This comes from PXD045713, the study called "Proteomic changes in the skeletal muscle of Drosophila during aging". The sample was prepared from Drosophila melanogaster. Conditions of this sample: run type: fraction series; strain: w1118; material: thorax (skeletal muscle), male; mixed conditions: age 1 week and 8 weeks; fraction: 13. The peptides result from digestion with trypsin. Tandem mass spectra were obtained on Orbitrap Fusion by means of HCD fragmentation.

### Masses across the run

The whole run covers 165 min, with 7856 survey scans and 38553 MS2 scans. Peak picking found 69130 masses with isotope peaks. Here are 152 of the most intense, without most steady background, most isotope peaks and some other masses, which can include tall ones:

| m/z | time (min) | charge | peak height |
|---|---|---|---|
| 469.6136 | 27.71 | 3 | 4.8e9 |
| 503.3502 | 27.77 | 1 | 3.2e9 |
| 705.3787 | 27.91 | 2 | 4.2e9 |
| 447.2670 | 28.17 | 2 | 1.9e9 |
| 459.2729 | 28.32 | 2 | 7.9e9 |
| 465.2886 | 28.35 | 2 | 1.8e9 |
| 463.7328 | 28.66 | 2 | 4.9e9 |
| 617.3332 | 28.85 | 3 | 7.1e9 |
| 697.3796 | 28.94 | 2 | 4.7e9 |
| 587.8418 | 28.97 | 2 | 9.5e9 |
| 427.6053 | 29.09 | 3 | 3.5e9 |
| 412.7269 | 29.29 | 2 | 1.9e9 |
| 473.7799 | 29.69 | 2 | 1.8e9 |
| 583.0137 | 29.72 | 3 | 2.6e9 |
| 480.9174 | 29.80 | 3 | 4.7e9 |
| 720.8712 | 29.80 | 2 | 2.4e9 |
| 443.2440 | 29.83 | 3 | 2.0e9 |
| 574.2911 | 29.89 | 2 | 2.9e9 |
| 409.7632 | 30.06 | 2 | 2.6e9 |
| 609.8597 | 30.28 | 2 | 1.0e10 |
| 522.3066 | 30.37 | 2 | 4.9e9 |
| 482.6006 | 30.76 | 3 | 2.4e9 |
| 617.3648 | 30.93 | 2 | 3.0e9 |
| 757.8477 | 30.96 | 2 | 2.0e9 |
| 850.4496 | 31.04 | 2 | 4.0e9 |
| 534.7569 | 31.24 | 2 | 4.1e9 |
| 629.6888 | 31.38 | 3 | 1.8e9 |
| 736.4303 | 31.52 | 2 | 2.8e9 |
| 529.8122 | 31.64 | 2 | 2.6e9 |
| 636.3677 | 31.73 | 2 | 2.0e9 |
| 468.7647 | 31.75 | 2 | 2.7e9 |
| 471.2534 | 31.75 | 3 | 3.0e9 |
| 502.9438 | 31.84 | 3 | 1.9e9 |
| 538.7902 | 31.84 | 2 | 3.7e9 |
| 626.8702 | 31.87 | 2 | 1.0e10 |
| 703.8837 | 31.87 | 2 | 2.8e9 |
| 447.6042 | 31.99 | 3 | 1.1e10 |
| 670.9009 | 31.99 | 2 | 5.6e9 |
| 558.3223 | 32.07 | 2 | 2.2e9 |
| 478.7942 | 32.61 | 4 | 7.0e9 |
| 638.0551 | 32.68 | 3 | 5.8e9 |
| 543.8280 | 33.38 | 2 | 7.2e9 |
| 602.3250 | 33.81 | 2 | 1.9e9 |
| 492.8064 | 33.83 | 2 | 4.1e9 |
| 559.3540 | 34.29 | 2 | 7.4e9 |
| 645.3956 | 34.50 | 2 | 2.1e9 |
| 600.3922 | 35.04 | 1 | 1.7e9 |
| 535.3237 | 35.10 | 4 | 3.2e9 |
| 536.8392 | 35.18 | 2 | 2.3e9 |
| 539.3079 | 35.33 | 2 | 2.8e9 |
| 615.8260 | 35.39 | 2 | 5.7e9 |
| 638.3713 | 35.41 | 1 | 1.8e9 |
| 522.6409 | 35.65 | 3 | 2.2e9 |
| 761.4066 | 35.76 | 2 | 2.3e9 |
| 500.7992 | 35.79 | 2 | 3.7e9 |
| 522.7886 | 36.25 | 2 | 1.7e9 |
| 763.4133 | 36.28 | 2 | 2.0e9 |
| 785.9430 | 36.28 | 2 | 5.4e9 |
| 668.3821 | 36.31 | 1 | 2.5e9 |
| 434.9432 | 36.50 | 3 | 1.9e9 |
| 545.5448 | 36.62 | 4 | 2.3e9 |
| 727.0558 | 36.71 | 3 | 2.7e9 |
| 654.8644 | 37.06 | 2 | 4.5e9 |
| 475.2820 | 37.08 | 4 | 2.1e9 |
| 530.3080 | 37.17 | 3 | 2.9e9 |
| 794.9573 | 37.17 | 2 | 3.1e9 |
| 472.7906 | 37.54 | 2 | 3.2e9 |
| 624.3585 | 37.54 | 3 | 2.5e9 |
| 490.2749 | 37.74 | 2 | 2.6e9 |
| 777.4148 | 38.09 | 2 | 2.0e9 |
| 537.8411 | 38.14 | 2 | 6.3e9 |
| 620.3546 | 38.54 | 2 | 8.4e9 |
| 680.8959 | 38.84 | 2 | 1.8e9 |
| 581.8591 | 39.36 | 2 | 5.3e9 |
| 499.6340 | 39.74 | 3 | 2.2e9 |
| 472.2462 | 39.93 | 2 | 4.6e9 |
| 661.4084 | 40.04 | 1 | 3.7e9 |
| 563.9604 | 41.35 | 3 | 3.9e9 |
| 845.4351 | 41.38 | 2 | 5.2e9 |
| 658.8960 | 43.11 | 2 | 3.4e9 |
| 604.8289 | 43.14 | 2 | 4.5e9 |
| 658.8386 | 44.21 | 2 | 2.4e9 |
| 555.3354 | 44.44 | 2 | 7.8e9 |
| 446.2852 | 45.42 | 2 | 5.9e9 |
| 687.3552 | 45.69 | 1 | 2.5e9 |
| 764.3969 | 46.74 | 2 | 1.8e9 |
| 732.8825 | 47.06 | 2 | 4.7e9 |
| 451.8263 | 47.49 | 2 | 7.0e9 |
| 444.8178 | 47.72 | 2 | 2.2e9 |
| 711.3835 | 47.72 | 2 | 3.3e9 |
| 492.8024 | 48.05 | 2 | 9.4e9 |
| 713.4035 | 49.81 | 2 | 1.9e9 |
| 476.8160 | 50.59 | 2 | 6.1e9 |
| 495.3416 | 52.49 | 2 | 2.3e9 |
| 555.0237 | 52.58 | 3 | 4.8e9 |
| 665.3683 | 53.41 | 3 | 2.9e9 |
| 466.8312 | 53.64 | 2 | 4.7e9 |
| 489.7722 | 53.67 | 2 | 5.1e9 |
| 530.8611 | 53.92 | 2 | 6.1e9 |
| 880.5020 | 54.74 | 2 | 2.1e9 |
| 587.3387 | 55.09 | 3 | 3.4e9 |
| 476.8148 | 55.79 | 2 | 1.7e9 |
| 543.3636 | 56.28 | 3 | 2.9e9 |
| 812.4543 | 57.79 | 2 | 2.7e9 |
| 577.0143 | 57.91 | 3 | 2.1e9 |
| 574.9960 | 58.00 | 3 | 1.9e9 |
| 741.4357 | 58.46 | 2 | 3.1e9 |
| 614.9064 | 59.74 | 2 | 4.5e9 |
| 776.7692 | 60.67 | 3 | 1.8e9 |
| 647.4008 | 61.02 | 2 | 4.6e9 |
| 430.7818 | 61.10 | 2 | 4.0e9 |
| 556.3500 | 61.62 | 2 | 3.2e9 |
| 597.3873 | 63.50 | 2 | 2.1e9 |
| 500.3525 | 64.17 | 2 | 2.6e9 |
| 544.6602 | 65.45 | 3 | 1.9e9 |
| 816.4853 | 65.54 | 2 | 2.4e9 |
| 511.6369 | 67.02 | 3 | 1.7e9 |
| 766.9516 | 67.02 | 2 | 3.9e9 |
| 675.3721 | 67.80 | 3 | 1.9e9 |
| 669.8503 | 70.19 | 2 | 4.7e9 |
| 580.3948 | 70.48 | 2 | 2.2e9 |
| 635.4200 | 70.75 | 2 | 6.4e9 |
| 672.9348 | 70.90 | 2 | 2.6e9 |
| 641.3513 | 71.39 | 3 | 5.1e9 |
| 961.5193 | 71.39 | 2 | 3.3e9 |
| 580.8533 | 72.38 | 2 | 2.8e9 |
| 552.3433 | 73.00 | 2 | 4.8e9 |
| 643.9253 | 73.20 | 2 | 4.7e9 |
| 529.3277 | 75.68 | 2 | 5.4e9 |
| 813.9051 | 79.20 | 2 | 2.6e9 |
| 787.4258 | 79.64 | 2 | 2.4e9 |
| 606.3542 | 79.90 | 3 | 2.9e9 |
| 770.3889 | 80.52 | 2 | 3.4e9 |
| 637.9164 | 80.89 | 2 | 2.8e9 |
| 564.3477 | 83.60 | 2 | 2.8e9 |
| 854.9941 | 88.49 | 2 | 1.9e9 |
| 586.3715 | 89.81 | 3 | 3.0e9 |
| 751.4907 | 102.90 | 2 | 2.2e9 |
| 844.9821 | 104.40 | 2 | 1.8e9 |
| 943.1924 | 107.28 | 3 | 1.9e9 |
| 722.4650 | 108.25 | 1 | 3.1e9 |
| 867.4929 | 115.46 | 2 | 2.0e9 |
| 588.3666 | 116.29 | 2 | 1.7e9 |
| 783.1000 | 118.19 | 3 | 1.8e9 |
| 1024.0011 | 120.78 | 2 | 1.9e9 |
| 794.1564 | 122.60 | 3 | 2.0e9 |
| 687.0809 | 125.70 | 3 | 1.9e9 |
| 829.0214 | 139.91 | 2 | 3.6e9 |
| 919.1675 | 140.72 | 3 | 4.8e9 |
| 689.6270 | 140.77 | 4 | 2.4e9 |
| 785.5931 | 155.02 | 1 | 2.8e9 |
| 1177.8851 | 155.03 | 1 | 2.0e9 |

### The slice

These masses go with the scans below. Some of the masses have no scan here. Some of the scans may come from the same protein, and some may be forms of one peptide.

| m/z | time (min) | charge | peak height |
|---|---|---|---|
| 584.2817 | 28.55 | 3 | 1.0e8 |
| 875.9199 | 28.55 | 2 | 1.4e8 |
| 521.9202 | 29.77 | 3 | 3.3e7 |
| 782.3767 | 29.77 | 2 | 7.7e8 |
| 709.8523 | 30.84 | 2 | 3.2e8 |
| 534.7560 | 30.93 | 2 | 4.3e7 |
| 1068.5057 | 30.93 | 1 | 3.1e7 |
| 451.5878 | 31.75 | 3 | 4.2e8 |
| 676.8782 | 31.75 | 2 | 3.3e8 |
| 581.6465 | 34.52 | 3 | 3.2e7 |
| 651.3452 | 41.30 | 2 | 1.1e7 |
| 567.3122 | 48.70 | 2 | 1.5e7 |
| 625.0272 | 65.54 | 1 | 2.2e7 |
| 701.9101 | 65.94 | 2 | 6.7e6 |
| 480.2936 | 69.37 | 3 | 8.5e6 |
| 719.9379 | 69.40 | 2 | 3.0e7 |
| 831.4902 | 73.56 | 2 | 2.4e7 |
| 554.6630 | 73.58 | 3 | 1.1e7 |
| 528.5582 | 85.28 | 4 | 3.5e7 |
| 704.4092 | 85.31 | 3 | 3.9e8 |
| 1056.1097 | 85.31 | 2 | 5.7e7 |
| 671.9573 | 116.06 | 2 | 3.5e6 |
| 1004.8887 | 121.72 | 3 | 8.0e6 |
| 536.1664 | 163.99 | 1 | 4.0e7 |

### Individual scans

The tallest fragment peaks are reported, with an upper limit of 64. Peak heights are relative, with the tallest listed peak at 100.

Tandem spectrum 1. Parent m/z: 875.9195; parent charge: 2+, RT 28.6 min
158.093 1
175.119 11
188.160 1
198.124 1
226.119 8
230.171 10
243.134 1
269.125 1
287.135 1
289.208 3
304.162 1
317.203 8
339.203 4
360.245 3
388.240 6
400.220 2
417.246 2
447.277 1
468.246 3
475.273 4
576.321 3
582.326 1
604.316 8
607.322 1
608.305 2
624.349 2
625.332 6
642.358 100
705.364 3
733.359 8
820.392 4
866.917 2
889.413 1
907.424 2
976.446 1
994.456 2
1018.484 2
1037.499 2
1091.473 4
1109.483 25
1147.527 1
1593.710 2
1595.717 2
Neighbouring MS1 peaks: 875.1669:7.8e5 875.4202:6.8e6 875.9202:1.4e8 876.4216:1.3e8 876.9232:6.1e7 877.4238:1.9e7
First choice: (tmt)-SASEESSSDPQLER
Certainty: secure
Lower-ranked matches: none
From: Dynamin (shi, P27619)
Ions assigned:
  175.119 y1
  304.162 y2
  417.246 y3
  642.358 y5
  1018.484 y9
  1147.527 y10
  317.203 b1
  388.240 b2
  475.273 b3
  604.316 b4
  733.359 b5
  820.392 b6
  907.424 b7
  994.456 b8
  1109.483 b9
  158.093 y1-NH3
  287.135 y2-NH3
  400.220 y3-NH3
  624.349 y5-H2O
  625.332 y5-NH3
  889.413 b7-H2O
  976.446 b8-H2O
  1091.473 b9-H2O
  289.208 a1
  360.245 a2
  447.277 a3
  576.321 a4
  705.364 a5
  866.917 p-H2O++
  198.124 PQ-CO internal
  226.119 PQ internal
  243.134 LE internal
  339.203 PQL internal
  468.246 PQLE internal
  230.171 whole tag

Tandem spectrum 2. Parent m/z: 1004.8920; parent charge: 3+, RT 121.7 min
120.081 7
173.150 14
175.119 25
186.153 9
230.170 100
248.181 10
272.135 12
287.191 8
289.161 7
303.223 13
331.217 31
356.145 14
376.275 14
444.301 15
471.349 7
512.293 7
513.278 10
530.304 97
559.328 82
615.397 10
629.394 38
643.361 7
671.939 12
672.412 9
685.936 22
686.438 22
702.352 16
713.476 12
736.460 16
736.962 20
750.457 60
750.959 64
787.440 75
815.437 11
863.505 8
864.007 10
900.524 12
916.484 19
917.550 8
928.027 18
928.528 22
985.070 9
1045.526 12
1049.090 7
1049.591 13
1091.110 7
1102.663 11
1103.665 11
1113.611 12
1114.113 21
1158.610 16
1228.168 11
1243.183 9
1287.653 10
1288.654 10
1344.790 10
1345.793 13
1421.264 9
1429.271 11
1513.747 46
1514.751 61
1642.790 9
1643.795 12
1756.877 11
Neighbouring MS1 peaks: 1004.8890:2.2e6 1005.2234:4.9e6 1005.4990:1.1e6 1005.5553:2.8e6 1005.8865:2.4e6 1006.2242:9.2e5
First choice: (tmt)-TLDLDLK(tmt)LEPEEIETLGDQINR
Certainty: secure
Lower-ranked matches: none
From: Laminin subunit beta-1 (LanB1, P11046)
Ions assigned:
  175.119 y1
  289.161 y2
  530.304 y4
  702.352 y6
  815.437 y7
  916.484 y8
  1045.526 y9
  1158.610 y10
  1287.653 y11
  1513.747 y13
  1642.790 y14
  1113.611 y17++
  331.217 b1
  444.301 b2
  559.328 b3
  672.412 b4
  787.440 b5
  900.524 b6
  629.394 b7++
  685.936 b8++
  750.457 b9++
  863.505 b11++
  928.027 b12++
  1049.090 b14++
  272.135 y2-NH3
  512.293 y4-H2O
  513.278 y4-NH3
  303.223 a1
  356.145 EPE internal
  471.349 LK(tmt) internal
  713.476 LK(tmt)LE internal
  230.170 whole tag
  686.438 b8++ M+1
  750.959 b9++ M+1
  864.007 b11++ M+1
  928.528 b12++ M+1
  1049.591 b14++ M+1
  1114.113 y17++ M+1
  1288.654 y11 M+1
  1514.751 y13 M+1
  1643.795 y14 M+1

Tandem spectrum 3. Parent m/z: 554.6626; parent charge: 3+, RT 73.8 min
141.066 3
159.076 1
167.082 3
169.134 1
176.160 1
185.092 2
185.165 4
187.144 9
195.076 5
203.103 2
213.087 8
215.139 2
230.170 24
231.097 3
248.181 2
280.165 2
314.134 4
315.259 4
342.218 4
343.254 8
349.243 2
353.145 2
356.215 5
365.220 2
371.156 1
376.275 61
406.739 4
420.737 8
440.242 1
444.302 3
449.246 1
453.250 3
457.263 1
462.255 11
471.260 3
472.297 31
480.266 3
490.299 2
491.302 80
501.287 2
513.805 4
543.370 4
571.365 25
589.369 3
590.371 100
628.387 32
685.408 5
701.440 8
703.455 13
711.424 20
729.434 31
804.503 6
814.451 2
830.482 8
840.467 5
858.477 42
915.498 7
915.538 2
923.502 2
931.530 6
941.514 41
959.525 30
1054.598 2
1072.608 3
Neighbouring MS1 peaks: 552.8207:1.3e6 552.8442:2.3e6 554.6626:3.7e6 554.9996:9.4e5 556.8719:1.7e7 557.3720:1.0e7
First choice: (tmt)-LEVGTETIVDK(tmt)
Certainty: secure
Lower-ranked matches: none
From: Hydroxymethylglutaryl-CoA synthase (Hmgs, Q7K4Q9)
Ions assigned:
  376.275 y1
  491.302 y2
  590.371 y3
  703.455 y4
  804.503 y5
  343.254 b1
  472.297 b2
  571.365 b3
  628.387 b4
  729.434 b5
  858.477 b6
  959.525 b7
  1072.608 b8
  915.538 y6-H2O
  711.424 b5-H2O
  840.467 b6-H2O
  941.514 b7-H2O
  1054.598 b8-H2O
  315.259 a1
  444.302 a2
  543.370 a3
  701.440 a5
  830.482 a6
  931.530 a7
  141.066 GT-H2O internal
  159.076 GT internal
  187.144 TI-CO internal
  203.103 TE-CO internal
  213.087 TE-H2O internal
  215.139 TI internal
  231.097 TE internal
  230.170 whole tag

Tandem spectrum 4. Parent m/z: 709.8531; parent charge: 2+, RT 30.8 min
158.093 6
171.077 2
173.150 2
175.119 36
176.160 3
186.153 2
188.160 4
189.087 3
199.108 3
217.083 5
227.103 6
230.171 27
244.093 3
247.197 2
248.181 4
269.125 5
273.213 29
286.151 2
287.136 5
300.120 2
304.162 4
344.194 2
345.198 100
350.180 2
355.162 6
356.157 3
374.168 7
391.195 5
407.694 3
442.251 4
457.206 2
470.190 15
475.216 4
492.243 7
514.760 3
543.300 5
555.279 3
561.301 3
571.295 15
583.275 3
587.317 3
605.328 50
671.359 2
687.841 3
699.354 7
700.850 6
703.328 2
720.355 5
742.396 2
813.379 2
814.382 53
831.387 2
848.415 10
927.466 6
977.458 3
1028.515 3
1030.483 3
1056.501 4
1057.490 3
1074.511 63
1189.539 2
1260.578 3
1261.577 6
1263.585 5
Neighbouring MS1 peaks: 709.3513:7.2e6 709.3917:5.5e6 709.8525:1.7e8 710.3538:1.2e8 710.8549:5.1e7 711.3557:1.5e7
First choice: (tmt)-DPEQDITSER
Certainty: secure
Lower-ranked matches: none
From: Laminin subunit beta-1 (LanB1, P11046)
Ions assigned:
  175.119 y1
  304.162 y2
  391.195 y3
  492.243 y4
  605.328 y5
  720.355 y6
  848.415 y7
  977.458 y8
  1074.511 y9
  345.198 b1
  442.251 b2
  571.295 b3
  699.354 b4
  814.382 b5
  927.466 b6
  1028.515 b7
  158.093 y1-NH3
  286.151 y2-H2O
  287.136 y2-NH3
  374.168 y3-NH3
  475.216 y4-NH3
  587.317 y5-H2O
  703.328 y6-NH3
  831.387 y7-NH3
  1056.501 y9-H2O
  1057.490 y9-NH3
  543.300 a3
  671.359 a4
  700.850 p-H2O++
  171.077 TS-H2O internal
  189.087 TS internal
  199.108 PE-CO internal
  217.083 SE internal
  227.103 PE internal
  244.093 QD internal
  355.162 PEQ internal
  470.190 PEQD internal
  583.275 PEQDI internal
  230.171 whole tag

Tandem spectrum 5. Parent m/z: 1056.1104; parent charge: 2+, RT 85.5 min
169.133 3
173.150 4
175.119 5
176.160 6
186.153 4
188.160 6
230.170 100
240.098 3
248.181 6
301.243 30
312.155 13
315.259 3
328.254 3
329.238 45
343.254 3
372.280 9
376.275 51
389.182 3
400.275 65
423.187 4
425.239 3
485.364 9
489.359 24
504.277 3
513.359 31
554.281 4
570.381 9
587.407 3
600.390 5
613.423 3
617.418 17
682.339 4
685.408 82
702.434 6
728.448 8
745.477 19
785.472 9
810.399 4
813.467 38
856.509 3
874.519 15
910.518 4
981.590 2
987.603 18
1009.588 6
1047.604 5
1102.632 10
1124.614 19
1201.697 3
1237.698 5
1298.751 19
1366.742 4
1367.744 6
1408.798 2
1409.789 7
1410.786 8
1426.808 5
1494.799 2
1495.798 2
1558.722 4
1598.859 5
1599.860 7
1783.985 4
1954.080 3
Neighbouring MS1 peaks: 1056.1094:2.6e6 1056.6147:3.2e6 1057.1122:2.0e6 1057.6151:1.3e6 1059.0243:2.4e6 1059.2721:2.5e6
First choice: (tmt)-VAIGDQPVDIEQQIK(tmt)
Certainty: secure
Lower-ranked matches: none
From: Dynamin (shi, P27619)
Ions assigned:
  376.275 y1
  489.359 y2
  617.418 y3
  745.477 y4
  874.519 y5
  987.603 y6
  1102.632 y7
  1201.697 y8
  1298.751 y9
  1426.808 y10
  1598.859 y12
  329.238 b1
  400.275 b2
  513.359 b3
  570.381 b4
  685.408 b5
  813.467 b6
  910.518 b7
  1009.588 b8
  1124.614 b9
  1237.698 b10
  1366.742 b11
  1494.799 b12
  600.390 y3-NH3
  728.448 y4-NH3
  856.509 y5-H2O
  1408.798 y10-H2O
  1409.789 y10-NH3
  301.243 a1
  372.280 a2
  485.364 a3
  785.472 a6
  981.590 a8
  1047.604 p-NH3++
  312.155 PVD internal
  425.239 PVDI internal
  554.281 PVDIE internal
  682.339 PVDIEQ internal
  230.170 whole tag
  1367.744 b11 M+1
  1410.786 y10-NH3 M+1
  1495.798 b12 M+1
  1599.860 y12 M+1

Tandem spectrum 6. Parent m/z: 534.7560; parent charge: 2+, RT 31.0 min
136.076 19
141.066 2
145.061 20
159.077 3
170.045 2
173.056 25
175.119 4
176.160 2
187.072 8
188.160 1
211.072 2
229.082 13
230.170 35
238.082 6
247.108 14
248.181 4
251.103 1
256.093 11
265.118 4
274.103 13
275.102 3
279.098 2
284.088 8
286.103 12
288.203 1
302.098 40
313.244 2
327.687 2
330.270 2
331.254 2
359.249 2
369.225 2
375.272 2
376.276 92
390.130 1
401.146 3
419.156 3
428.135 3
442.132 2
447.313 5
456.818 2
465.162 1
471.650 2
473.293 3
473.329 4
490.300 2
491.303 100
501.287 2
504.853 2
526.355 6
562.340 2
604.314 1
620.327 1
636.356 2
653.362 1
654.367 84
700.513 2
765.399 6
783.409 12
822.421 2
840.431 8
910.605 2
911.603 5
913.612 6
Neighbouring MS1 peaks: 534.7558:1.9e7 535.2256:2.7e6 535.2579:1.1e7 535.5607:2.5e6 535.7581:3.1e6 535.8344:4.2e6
First choice: (ac)-ADGEYDK(tmt)
Certainty: secure
Lower-ranked matches: none
From: RH03361p (TpnC4, Q8SZM6)
Ions assigned:
  376.276 y1
  491.303 y2
  654.367 y3
  783.409 y4
  840.431 y5
  229.082 b2
  286.103 b3
  359.249 y1-NH3
  473.293 y2-H2O
  636.356 y3-H2O
  765.399 y4-H2O
  822.421 y5-H2O
  211.072 b2-H2O
  145.061 DG-CO internal
  159.077 GE-CO internal
  173.056 DG internal
  187.072 GE internal
  251.103 YD-CO internal
  279.098 YD internal
  284.088 DGE-H2O internal
  302.098 DGE internal
  465.162 DGEY internal
  136.076 imm Y
  230.170 whole tag

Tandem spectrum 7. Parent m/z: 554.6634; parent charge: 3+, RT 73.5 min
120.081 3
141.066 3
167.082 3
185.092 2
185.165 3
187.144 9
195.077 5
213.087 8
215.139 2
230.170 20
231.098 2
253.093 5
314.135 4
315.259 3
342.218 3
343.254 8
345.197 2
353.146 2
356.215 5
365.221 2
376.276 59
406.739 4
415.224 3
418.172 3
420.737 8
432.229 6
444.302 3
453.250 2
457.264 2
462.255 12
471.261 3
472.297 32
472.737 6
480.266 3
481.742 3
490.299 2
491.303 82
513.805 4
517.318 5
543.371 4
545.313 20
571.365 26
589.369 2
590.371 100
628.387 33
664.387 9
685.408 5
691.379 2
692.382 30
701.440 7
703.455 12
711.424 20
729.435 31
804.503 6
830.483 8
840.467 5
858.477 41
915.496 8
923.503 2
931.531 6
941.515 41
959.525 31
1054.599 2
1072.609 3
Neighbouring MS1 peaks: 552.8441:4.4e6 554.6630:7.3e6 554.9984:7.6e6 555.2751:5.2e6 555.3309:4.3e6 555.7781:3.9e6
Same precursor as scan 3 and at about the same time. Shared peaks include scan 3's b6, b7, b8, y1, y2, y3, y4 and y5.
First choice: (tmt)-LEVGTETIVDK(tmt)
Certainty: secure
Lower-ranked matches: none
From: Hydroxymethylglutaryl-CoA synthase (Hmgs, Q7K4Q9)
Ions assigned:
  376.276 y1
  491.303 y2
  590.371 y3
  703.455 y4
  804.503 y5
  343.254 b1
  472.297 b2
  571.365 b3
  628.387 b4
  729.435 b5
  858.477 b6
  959.525 b7
  1072.609 b8
  711.424 b5-H2O
  840.467 b6-H2O
  941.515 b7-H2O
  1054.599 b8-H2O
  315.259 a1
  444.302 a2
  543.371 a3
  701.440 a5
  830.483 a6
  931.531 a7
  187.144 TI-CO internal
  213.087 TE-H2O internal
  215.139 TI internal
  231.098 TE internal
  230.170 whole tag

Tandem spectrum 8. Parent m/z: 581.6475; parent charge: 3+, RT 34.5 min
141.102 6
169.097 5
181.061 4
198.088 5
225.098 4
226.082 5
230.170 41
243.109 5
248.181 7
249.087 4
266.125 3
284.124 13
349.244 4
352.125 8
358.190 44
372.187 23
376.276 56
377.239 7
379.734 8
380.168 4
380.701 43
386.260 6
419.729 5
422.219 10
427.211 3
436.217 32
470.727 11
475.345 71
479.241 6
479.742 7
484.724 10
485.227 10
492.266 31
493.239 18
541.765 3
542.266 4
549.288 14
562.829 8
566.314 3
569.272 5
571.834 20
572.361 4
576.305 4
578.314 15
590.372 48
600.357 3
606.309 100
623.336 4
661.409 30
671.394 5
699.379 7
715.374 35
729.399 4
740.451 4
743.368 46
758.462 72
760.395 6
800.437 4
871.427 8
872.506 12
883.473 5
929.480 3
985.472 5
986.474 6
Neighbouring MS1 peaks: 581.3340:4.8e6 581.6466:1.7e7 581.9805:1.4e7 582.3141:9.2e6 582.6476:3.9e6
First choice: (tmt)-FDGGHQNPADVK(tmt)
Certainty: secure
Lower-ranked matches: none
From: Syncrip, isoform J (Syp, A0A0B4KHT5)
Ions assigned:
  376.276 y1
  475.345 y2
  590.372 y3
  661.409 y4
  758.462 y5
  379.734 y5++
  872.506 y6
  377.239 b1
  492.266 b2
  549.288 b3
  606.309 b4
  743.368 b5
  372.187 b5++
  871.427 b6
  436.217 b6++
  985.472 b7
  493.239 b7++
  541.765 b8++
  572.361 y3-H2O
  740.451 y5-H2O
  427.211 b6-H2O++
  484.724 b7-NH3++
  349.244 a1
  578.314 a4
  715.374 a5
  141.102 PA-CO internal
  169.097 PA internal
  243.109 QN internal
  266.125 HQ internal
  284.124 PAD internal
  380.168 HQN internal
  230.170 whole tag
  485.227 b7-NH3++ M+1
  542.266 b8++ M+1
  986.474 b7 M+1

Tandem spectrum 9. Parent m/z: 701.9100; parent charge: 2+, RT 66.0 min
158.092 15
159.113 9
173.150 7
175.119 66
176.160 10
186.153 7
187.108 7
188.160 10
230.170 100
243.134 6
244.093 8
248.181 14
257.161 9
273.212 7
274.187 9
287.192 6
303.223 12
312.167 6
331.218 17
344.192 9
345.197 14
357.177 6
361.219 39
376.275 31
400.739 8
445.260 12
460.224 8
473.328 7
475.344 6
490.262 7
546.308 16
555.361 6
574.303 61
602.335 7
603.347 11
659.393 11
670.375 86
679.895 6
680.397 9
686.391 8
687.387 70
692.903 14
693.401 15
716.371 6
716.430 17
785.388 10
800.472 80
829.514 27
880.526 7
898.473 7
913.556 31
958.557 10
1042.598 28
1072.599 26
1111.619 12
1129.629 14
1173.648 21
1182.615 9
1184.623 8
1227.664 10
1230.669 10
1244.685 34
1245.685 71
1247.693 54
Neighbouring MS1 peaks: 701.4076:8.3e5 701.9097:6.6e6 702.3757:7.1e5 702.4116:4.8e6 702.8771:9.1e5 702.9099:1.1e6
First choice: (tmt)-TNEILLESVR
Certainty: secure
Lower-ranked matches: none
From: Centrosomin's beautiful sister, isoform A (Golgin97, Q7K4K7)
Ions assigned:
  175.119 y1
  274.187 y2
  361.219 y3
  490.262 y4
  603.347 y5
  716.430 y6
  829.514 y7
  958.557 y8
  1072.599 y9
  331.218 b1
  445.260 b2
  574.303 b3
  687.387 b4
  800.472 b5
  913.556 b6
  1042.598 b7
  1129.629 b8
  158.092 y1-NH3
  257.161 y2-NH3
  344.192 y3-NH3
  1111.619 b8-H2O
  303.223 a1
  546.308 a3
  659.393 a4
  692.903 p-H2O++
  693.401 p-NH3++
  159.113 SV-CO internal
  187.108 SV internal
  243.134 EI internal
  244.093 NE internal
  357.177 NEI internal
  230.170 whole tag

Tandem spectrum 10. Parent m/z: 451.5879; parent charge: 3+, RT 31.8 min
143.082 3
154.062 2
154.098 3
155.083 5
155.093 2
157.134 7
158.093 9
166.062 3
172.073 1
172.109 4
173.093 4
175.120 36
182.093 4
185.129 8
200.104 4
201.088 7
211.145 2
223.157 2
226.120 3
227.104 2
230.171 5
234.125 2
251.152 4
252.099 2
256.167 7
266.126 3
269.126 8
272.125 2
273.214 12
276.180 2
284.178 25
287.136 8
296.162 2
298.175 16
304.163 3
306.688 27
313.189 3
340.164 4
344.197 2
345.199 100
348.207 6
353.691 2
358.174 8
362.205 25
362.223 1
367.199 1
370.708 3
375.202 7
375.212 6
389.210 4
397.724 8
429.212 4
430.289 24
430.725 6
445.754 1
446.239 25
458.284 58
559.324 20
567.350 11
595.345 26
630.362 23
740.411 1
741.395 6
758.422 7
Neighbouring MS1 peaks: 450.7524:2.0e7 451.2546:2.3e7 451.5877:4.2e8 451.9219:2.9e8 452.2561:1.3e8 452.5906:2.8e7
First choice: (tmt)-DIHQALAAER
Certainty: secure
Lower-ranked matches: none
From: Dynamin (shi, P27619)
Ions assigned:
  175.120 y1
  304.163 y2
  375.202 y3
  446.239 y4
  559.324 y5
  630.362 y6
  758.422 y7
  345.199 b1
  458.284 b2
  595.345 b3
  298.175 b3++
  362.205 b4++
  397.724 b5++
  158.093 y1-NH3
  287.136 y2-NH3
  358.174 y3-NH3
  429.212 y4-NH3
  740.411 y7-H2O
  741.395 y7-NH3
  370.708 y7-H2O++
  353.691 b4-NH3++
  389.210 b5-NH3++
  445.754 b6-NH3++
  430.289 a2
  567.350 a3
  143.082 AA internal
  157.134 AL-CO internal
  172.109 QA-CO internal
  173.093 AE-CO internal
  185.129 AL internal
  200.104 QA internal
  201.088 AE internal
  223.157 IH-CO internal
  251.152 IH internal
  256.167 ALA internal
  266.126 HQ internal
  272.125 AAE internal
  313.189 QAL internal
  230.171 whole tag

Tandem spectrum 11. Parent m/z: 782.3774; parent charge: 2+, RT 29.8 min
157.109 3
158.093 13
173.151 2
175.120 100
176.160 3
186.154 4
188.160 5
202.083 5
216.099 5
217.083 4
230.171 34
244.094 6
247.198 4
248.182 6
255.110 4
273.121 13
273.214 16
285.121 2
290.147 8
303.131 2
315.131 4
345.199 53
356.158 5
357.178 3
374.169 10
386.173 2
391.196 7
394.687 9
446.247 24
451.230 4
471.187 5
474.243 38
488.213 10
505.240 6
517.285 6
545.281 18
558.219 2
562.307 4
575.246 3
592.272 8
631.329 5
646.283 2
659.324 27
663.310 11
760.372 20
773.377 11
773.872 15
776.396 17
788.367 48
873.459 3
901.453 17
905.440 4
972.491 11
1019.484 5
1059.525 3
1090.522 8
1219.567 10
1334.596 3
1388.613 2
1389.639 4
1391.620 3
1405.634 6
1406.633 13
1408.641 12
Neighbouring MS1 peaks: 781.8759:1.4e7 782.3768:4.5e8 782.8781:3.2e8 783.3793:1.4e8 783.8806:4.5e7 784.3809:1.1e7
First choice: (tmt)-DEANELASNTDR
Certainty: secure
Lower-ranked matches: none
From: Laminin subunit beta-1 (LanB1, P11046)
Ions assigned:
  175.120 y1
  290.147 y2
  391.196 y3
  505.240 y4
  592.272 y5
  663.310 y6
  776.396 y7
  905.440 y8
  1019.484 y9
  1090.522 y10
  1219.567 y11
  345.199 b1
  474.243 b2
  545.281 b3
  659.324 b4
  788.367 b5
  901.453 b6
  972.491 b7
  1059.525 b8
  1389.639 b11
  157.109 y1-H2O
  158.093 y1-NH3
  273.121 y2-NH3
  374.169 y3-NH3
  488.213 y4-NH3
  575.246 y5-NH3
  646.283 y6-NH3
  446.247 a2
  517.285 a3
  631.329 a4
  760.372 a5
  873.459 a6
  773.377 p-H2O++
  773.872 p-NH3++
  202.083 SN internal
  216.099 NT internal
  217.083 TD internal
  244.094 NE internal
  285.121 SNT-H2O internal
  303.131 SNT internal
  315.131 EAN internal
  357.178 NEL internal
  230.171 whole tag

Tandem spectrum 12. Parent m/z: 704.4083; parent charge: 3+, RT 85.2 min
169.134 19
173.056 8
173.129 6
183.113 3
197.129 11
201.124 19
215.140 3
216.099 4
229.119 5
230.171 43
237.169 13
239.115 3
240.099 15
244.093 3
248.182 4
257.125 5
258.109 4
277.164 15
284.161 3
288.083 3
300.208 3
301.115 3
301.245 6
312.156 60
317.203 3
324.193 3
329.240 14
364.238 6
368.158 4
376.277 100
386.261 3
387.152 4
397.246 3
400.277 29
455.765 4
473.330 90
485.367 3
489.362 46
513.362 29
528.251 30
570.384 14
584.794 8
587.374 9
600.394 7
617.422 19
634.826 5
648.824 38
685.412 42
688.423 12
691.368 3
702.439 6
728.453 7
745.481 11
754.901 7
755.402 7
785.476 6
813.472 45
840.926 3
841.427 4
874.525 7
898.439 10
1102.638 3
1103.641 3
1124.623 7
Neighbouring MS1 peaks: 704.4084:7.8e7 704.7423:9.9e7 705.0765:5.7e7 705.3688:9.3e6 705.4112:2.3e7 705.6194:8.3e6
Same neutral mass as scan 5, at another charge and at about the same time. Shared peaks include scan 5's b6, b9, y1, y2, y3, y4, y5 and y7.
First choice: (tmt)-VAIGDQPVDIEQQIK(tmt)
Certainty: secure
Lower-ranked matches: none
From: Dynamin (shi, P27619)
Ions assigned:
  376.277 y1
  489.362 y2
  617.422 y3
  745.481 y4
  874.525 y5
  1102.638 y7
  329.240 b1
  400.277 b2
  513.362 b3
  570.384 b4
  685.412 b5
  813.472 b6
  1124.623 b9
  600.394 y3-NH3
  728.453 y4-NH3
  301.245 a1
  485.367 a3
  785.476 a6
  169.134 PV-CO internal
  173.056 GD internal
  197.129 PV internal
  201.124 DI-CO internal
  216.099 DQ-CO internal
  229.119 DI internal
  240.099 EQ-H2O internal
  244.093 DQ internal
  257.125 QQ internal
  258.109 EQ internal
  301.115 GDQ internal
  312.156 PVD internal
  230.171 whole tag
  1103.641 y7 M+1

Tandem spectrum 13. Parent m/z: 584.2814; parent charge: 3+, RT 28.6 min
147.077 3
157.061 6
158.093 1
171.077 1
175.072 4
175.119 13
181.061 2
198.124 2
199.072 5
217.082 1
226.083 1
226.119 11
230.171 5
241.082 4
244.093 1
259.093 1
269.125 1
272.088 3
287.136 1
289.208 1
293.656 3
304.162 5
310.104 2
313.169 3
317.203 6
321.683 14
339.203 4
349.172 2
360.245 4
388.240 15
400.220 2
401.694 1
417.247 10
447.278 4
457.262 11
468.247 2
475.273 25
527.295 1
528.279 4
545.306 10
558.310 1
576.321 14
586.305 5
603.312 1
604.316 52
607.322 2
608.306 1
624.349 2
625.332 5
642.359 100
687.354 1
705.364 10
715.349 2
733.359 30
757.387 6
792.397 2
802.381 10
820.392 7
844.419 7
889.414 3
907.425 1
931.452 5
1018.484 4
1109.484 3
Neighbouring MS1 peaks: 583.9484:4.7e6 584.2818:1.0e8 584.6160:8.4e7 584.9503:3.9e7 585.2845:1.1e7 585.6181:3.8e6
The same neutral mass as scan 1, in a different charge state and at about the same time. Shared peaks include scan 1's b6, b7, b9, y1, y2, y3, y5 and y9.
First choice: (tmt)-SASEESSSDPQLER
Certainty: secure
Lower-ranked matches: none
From: Dynamin (shi, P27619)
Ions assigned:
  175.119 y1
  304.162 y2
  417.247 y3
  545.306 y4
  642.359 y5
  321.683 y5++
  757.387 y6
  844.419 y7
  931.452 y8
  1018.484 y9
  317.203 b1
  388.240 b2
  475.273 b3
  604.316 b4
  733.359 b5
  820.392 b6
  907.425 b7
  1109.484 b9
  158.093 y1-NH3
  287.136 y2-NH3
  400.220 y3-NH3
  527.295 y4-H2O
  528.279 y4-NH3
  624.349 y5-H2O
  625.332 y5-NH3
  313.169 y5-NH3++
  457.262 b3-H2O
  586.305 b4-H2O
  715.349 b5-H2O
  802.381 b6-H2O
  889.414 b7-H2O
  289.208 a1
  360.245 a2
  447.278 a3
  576.321 a4
  705.364 a5
  792.397 a6
  147.077 SS-CO internal
  157.061 SS-H2O internal
  175.072 SS internal
  198.124 PQ-CO internal
  199.072 SE-H2O internal
  217.082 SE internal
  226.119 PQ internal
  241.082 EE-H2O internal
  259.093 EE internal
  339.203 PQL internal
  468.247 PQLE internal
  230.171 whole tag

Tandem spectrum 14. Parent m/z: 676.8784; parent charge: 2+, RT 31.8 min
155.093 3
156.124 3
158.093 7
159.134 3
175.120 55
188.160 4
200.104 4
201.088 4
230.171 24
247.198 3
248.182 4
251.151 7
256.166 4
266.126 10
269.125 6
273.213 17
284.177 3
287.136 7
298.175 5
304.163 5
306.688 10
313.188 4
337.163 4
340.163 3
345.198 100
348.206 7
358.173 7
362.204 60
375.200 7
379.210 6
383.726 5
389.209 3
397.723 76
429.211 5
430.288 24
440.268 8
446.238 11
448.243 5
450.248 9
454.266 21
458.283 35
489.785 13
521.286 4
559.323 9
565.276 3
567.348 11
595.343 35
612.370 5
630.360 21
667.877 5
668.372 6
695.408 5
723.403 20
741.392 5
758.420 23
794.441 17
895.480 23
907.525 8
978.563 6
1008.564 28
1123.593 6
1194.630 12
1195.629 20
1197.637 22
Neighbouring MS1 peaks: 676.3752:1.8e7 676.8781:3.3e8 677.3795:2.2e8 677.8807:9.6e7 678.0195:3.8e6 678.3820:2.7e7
The same neutral mass as scan 10, in a different charge state and at about the same time. Shared peaks include scan 10's b5++, y1, y2, y3, y4, y5, y6 and y7.
First choice: (tmt)-DIHQALAAER
Certainty: secure
Lower-ranked matches: none
From: Dynamin (shi, P27619)
Ions assigned:
  175.120 y1
  304.163 y2
  375.200 y3
  446.238 y4
  559.323 y5
  630.360 y6
  758.420 y7
  895.480 y8
  448.243 y8++
  1008.564 y9
  345.198 b1
  458.283 b2
  595.343 b3
  723.403 b4
  794.441 b5
  397.723 b5++
  907.525 b6
  454.266 b6++
  978.563 b7
  489.785 b7++
  158.093 y1-NH3
  287.136 y2-NH3
  358.173 y3-NH3
  429.211 y4-NH3
  741.392 y7-NH3
  440.268 b2-H2O
  389.209 b5-NH3++
  430.288 a2
  567.348 a3
  695.408 a4
  667.877 p-H2O++
  668.372 p-NH3++
  200.104 QA internal
  201.088 AE internal
  251.151 IH internal
  256.166 ALA internal
  266.126 HQ internal
  313.188 QAL internal
  337.163 HQA internal
  379.210 IHQ internal
  450.248 IHQA internal
  230.171 whole tag

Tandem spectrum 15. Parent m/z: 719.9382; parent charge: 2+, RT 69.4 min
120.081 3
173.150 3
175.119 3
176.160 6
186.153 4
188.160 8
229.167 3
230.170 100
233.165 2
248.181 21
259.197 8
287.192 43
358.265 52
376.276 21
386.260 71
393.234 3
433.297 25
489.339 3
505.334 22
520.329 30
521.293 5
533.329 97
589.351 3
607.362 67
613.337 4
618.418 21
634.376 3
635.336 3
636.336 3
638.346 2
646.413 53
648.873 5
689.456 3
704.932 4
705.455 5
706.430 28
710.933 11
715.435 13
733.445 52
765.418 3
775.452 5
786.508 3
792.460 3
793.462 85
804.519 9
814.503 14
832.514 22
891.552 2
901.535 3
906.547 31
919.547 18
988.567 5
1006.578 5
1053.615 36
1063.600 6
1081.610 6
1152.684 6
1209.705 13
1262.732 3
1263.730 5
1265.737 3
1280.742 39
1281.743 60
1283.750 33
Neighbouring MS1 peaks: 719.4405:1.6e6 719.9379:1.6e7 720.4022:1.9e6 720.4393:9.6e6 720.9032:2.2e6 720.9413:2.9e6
First choice: (tmt)-GVFISVSSGK(tmt)
Certainty: secure
Lower-ranked matches: none
From: Lectin type C (lectin-28C, Q9VLW1)
Ions assigned:
  376.276 y1
  433.297 y2
  520.329 y3
  607.362 y4
  706.430 y5
  793.462 y6
  906.547 y7
  1053.615 y8
  1152.684 y9
  287.192 b1
  386.260 b2
  533.329 b3
  646.413 b4
  733.445 b5
  832.514 b6
  919.547 b7
  1006.578 b8
  1063.600 b9
  589.351 y4-H2O
  775.452 y6-H2O
  715.435 b5-H2O
  814.503 b6-H2O
  901.535 b7-H2O
  988.567 b8-H2O
  259.197 a1
  358.265 a2
  505.334 a3
  618.418 a4
  705.455 a5
  804.519 a6
  891.552 a7
  710.933 p-H2O++
  120.081 imm F
  230.170 whole tag

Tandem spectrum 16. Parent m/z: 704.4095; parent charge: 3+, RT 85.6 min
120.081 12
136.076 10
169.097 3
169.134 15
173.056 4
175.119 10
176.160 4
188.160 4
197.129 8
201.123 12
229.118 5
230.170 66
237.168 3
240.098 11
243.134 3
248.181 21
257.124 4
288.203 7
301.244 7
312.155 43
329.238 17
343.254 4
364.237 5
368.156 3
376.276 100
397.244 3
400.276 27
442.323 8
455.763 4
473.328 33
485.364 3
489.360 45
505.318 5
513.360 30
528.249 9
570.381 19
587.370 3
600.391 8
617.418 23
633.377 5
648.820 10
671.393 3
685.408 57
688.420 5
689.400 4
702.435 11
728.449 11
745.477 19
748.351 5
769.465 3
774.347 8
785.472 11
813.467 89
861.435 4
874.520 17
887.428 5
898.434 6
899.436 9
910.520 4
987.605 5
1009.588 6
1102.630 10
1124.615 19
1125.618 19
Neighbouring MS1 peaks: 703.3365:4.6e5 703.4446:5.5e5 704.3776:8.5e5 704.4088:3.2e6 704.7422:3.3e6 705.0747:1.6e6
The same neutral mass as scan 5, at another charge and at about the same time. The peaks in common include scan 5's b9, y1, y2, y3, y4, y5, y6 and y7.
First choice: (tmt)-VAIGDQPVDIEQQIK(tmt)
Certainty: secure
Lower-ranked matches: none
From: Dynamin (shi, P27619)
Ions assigned:
  376.276 y1
  489.360 y2
  617.418 y3
  745.477 y4
  874.520 y5
  987.605 y6
  1102.630 y7
  329.238 b1
  400.276 b2
  513.360 b3
  570.381 b4
  685.408 b5
  813.467 b6
  910.520 b7
  1009.588 b8
  1124.615 b9
  600.391 y3-NH3
  728.449 y4-NH3
  301.244 a1
  485.364 a3
  785.472 a6
  169.134 PV-CO internal
  173.056 GD internal
  197.129 PV internal
  201.123 DI-CO internal
  229.118 DI internal
  243.134 IE internal
  257.124 QQ internal
  312.155 PVD internal
  230.170 whole tag
  1125.618 b9 M+1

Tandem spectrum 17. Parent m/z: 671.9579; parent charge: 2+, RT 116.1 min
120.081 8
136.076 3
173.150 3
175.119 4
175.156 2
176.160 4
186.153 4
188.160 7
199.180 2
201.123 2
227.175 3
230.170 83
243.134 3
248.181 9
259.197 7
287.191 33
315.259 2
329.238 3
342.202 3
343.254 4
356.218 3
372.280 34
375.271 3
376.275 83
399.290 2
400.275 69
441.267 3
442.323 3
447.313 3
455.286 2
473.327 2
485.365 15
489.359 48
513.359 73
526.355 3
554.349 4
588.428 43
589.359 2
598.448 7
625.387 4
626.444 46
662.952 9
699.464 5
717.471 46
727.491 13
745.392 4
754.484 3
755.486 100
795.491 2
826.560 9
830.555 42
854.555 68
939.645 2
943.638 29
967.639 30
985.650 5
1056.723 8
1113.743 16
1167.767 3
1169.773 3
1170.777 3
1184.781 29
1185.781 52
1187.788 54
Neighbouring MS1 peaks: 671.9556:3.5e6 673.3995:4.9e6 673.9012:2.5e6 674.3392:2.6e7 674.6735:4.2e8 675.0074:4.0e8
First choice: (tmt)-GLLLEVIK(tmt)
Certainty: secure
Lower-ranked matches: none
From: Regulatory protein zeste (Dmel\CG3548, Q9W140)
Ions assigned:
  376.275 y1
  489.359 y2
  588.428 y3
  717.471 y4
  830.555 y5
  943.638 y6
  1056.723 y7
  287.191 b1
  400.275 b2
  513.359 b3
  626.444 b4
  755.486 b5
  854.555 b6
  967.639 b7
  699.464 y4-H2O
  259.197 a1
  372.280 a2
  485.365 a3
  598.448 a4
  727.491 a5
  826.560 a6
  939.645 a7
  662.952 p-H2O++
  199.180 LL-CO internal
  227.175 LL internal
  243.134 LE internal
  342.202 LEV internal
  356.218 LLE internal
  455.286 LLEV internal
  230.170 whole tag

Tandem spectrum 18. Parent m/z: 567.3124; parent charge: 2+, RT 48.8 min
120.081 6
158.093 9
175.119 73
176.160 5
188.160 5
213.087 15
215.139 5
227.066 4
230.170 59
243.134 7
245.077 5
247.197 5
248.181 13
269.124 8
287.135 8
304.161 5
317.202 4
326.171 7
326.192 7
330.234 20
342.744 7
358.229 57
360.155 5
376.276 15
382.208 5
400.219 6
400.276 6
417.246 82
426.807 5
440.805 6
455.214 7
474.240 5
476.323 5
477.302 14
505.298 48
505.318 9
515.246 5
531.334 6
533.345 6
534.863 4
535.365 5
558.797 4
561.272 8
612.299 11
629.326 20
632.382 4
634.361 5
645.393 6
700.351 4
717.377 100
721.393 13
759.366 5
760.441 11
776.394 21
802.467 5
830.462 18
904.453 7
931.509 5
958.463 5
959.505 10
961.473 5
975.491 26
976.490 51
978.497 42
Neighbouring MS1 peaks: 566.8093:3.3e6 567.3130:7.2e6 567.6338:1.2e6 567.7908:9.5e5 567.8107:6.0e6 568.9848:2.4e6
First choice: (tmt)-QFPDLER
Certainty: secure
Lower-ranked matches: none
From: Hydroxymethylglutaryl-CoA synthase (Hmgs, Q7K4Q9)
Ions assigned:
  175.119 y1
  304.161 y2
  417.246 y3
  629.326 y5
  776.394 y6
  358.229 b1
  505.298 b2
  717.377 b4
  830.462 b5
  959.505 b6
  158.093 y1-NH3
  287.135 y2-NH3
  400.219 y3-NH3
  515.246 y4-NH3
  612.299 y5-NH3
  759.366 y6-NH3
  700.351 b4-NH3
  330.234 a1
  477.302 a2
  802.467 a5
  931.509 a6
  558.797 p-NH3++
  213.087 PD internal
  215.139 LE-CO internal
  243.134 LE internal
  326.171 PDL internal
  360.155 FPD internal
  455.214 PDLE internal
  120.081 imm F
  230.170 whole tag

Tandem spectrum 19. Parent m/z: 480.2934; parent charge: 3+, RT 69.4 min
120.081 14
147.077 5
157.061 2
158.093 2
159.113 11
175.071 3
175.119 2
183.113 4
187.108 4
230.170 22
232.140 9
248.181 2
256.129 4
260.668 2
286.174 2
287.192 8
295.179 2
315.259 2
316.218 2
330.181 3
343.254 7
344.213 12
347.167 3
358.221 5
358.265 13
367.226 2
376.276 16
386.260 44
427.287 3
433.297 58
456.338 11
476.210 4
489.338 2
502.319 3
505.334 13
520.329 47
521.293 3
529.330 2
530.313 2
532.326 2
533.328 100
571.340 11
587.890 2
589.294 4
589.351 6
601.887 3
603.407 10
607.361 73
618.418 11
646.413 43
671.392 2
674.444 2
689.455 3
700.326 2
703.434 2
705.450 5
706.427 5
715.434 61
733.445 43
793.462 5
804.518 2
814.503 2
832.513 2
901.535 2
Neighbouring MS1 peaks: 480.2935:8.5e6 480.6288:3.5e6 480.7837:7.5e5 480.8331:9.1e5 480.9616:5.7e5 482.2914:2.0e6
The same neutral mass as scan 15, in a different charge state and at about the same time. Recurring here: scan 15's b5, b6, y1, y2, y3, y4, y5 and y6.
First choice: (tmt)-GVFISVSSGK(tmt)
Certainty: secure
Lower-ranked matches: none
From: Lectin type C (lectin-28C, Q9VLW1)
Ions assigned:
  376.276 y1
  433.297 y2
  520.329 y3
  260.668 y3++
  607.361 y4
  706.427 y5
  793.462 y6
  287.192 b1
  386.260 b2
  533.328 b3
  646.413 b4
  733.445 b5
  832.513 b6
  502.319 y3-H2O
  589.351 y4-H2O
  295.179 y4-H2O++
  715.434 b5-H2O
  814.503 b6-H2O
  901.535 b7-H2O
  358.265 a2
  505.334 a3
  618.418 a4
  705.450 a5
  804.518 a6
  147.077 SS-CO internal
  157.061 SS-H2O internal
  159.113 SV-CO internal
  175.071 SS internal
  187.108 SV internal
  120.081 imm F
  230.170 whole tag

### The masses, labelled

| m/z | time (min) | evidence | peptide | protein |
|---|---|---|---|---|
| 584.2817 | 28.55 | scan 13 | (tmt)-SASEESSSDPQLER | shi |
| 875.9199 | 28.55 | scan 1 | (tmt)-SASEESSSDPQLER | shi |
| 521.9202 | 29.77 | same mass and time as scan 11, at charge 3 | (tmt)-DEANELASNTDR | LanB1 |
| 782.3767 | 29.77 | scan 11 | (tmt)-DEANELASNTDR | LanB1 |
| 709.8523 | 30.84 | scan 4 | (tmt)-DPEQDITSER | LanB1 |
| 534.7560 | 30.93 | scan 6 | (ac)-ADGEYDK(tmt) | TpnC4 |
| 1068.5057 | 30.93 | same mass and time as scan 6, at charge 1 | (ac)-ADGEYDK(tmt) | TpnC4 |
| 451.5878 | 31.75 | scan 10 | (tmt)-DIHQALAAER | shi |
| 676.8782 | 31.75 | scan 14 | (tmt)-DIHQALAAER | shi |
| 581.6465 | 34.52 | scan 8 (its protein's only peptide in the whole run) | (tmt)-FDGGHQNPADVK(tmt) | Syp (rests on one peptide) |
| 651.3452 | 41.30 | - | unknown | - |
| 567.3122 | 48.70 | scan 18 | (tmt)-QFPDLER | Hmgs |
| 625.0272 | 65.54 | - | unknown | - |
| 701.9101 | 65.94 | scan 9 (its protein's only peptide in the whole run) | (tmt)-TNEILLESVR | Golgin97 (rests on one peptide) |
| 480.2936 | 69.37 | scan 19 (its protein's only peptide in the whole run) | (tmt)-GVFISVSSGK(tmt) | lectin-28C (rests on one peptide) |
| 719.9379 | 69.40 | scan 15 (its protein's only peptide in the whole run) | (tmt)-GVFISVSSGK(tmt) | lectin-28C (rests on one peptide) |
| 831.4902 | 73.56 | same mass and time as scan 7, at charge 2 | (tmt)-LEVGTETIVDK(tmt) | Hmgs |
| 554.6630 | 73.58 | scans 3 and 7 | (tmt)-LEVGTETIVDK(tmt) | Hmgs |
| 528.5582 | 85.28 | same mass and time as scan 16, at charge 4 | (tmt)-VAIGDQPVDIEQQIK(tmt) | shi |
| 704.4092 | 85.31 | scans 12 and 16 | (tmt)-VAIGDQPVDIEQQIK(tmt) | shi |
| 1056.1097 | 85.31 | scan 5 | (tmt)-VAIGDQPVDIEQQIK(tmt) | shi |
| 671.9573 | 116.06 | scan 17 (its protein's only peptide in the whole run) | (tmt)-GLLLEVIK(tmt) | Regulatory protein zeste (Q9W140) (rests on one peptide) |
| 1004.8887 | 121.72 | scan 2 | (tmt)-TLDLDLK(tmt)LEPEEIETLGDQINR | LanB1 |
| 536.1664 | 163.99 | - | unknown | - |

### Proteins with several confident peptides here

- Scans 1, 5, 10, 12, 13, 14 and 16: 3 peptides of Dynamin (shi, P27619). These scans cover residues 138-152, 242-251 and 635-648 of its 877 residues.
- Scans 2, 4 and 11: 3 peptides of Laminin subunit beta-1 (LanB1, P11046). These scans cover residues 404-413, 1347-1358 and 1530-1551 of its 1788 residues.
- Scans 3, 7 and 18: 2 peptides of Hydroxymethylglutaryl-CoA synthase (Hmgs, Q7K4Q9). These scans cover residues 82-92 and 285-291 of its 465 residues.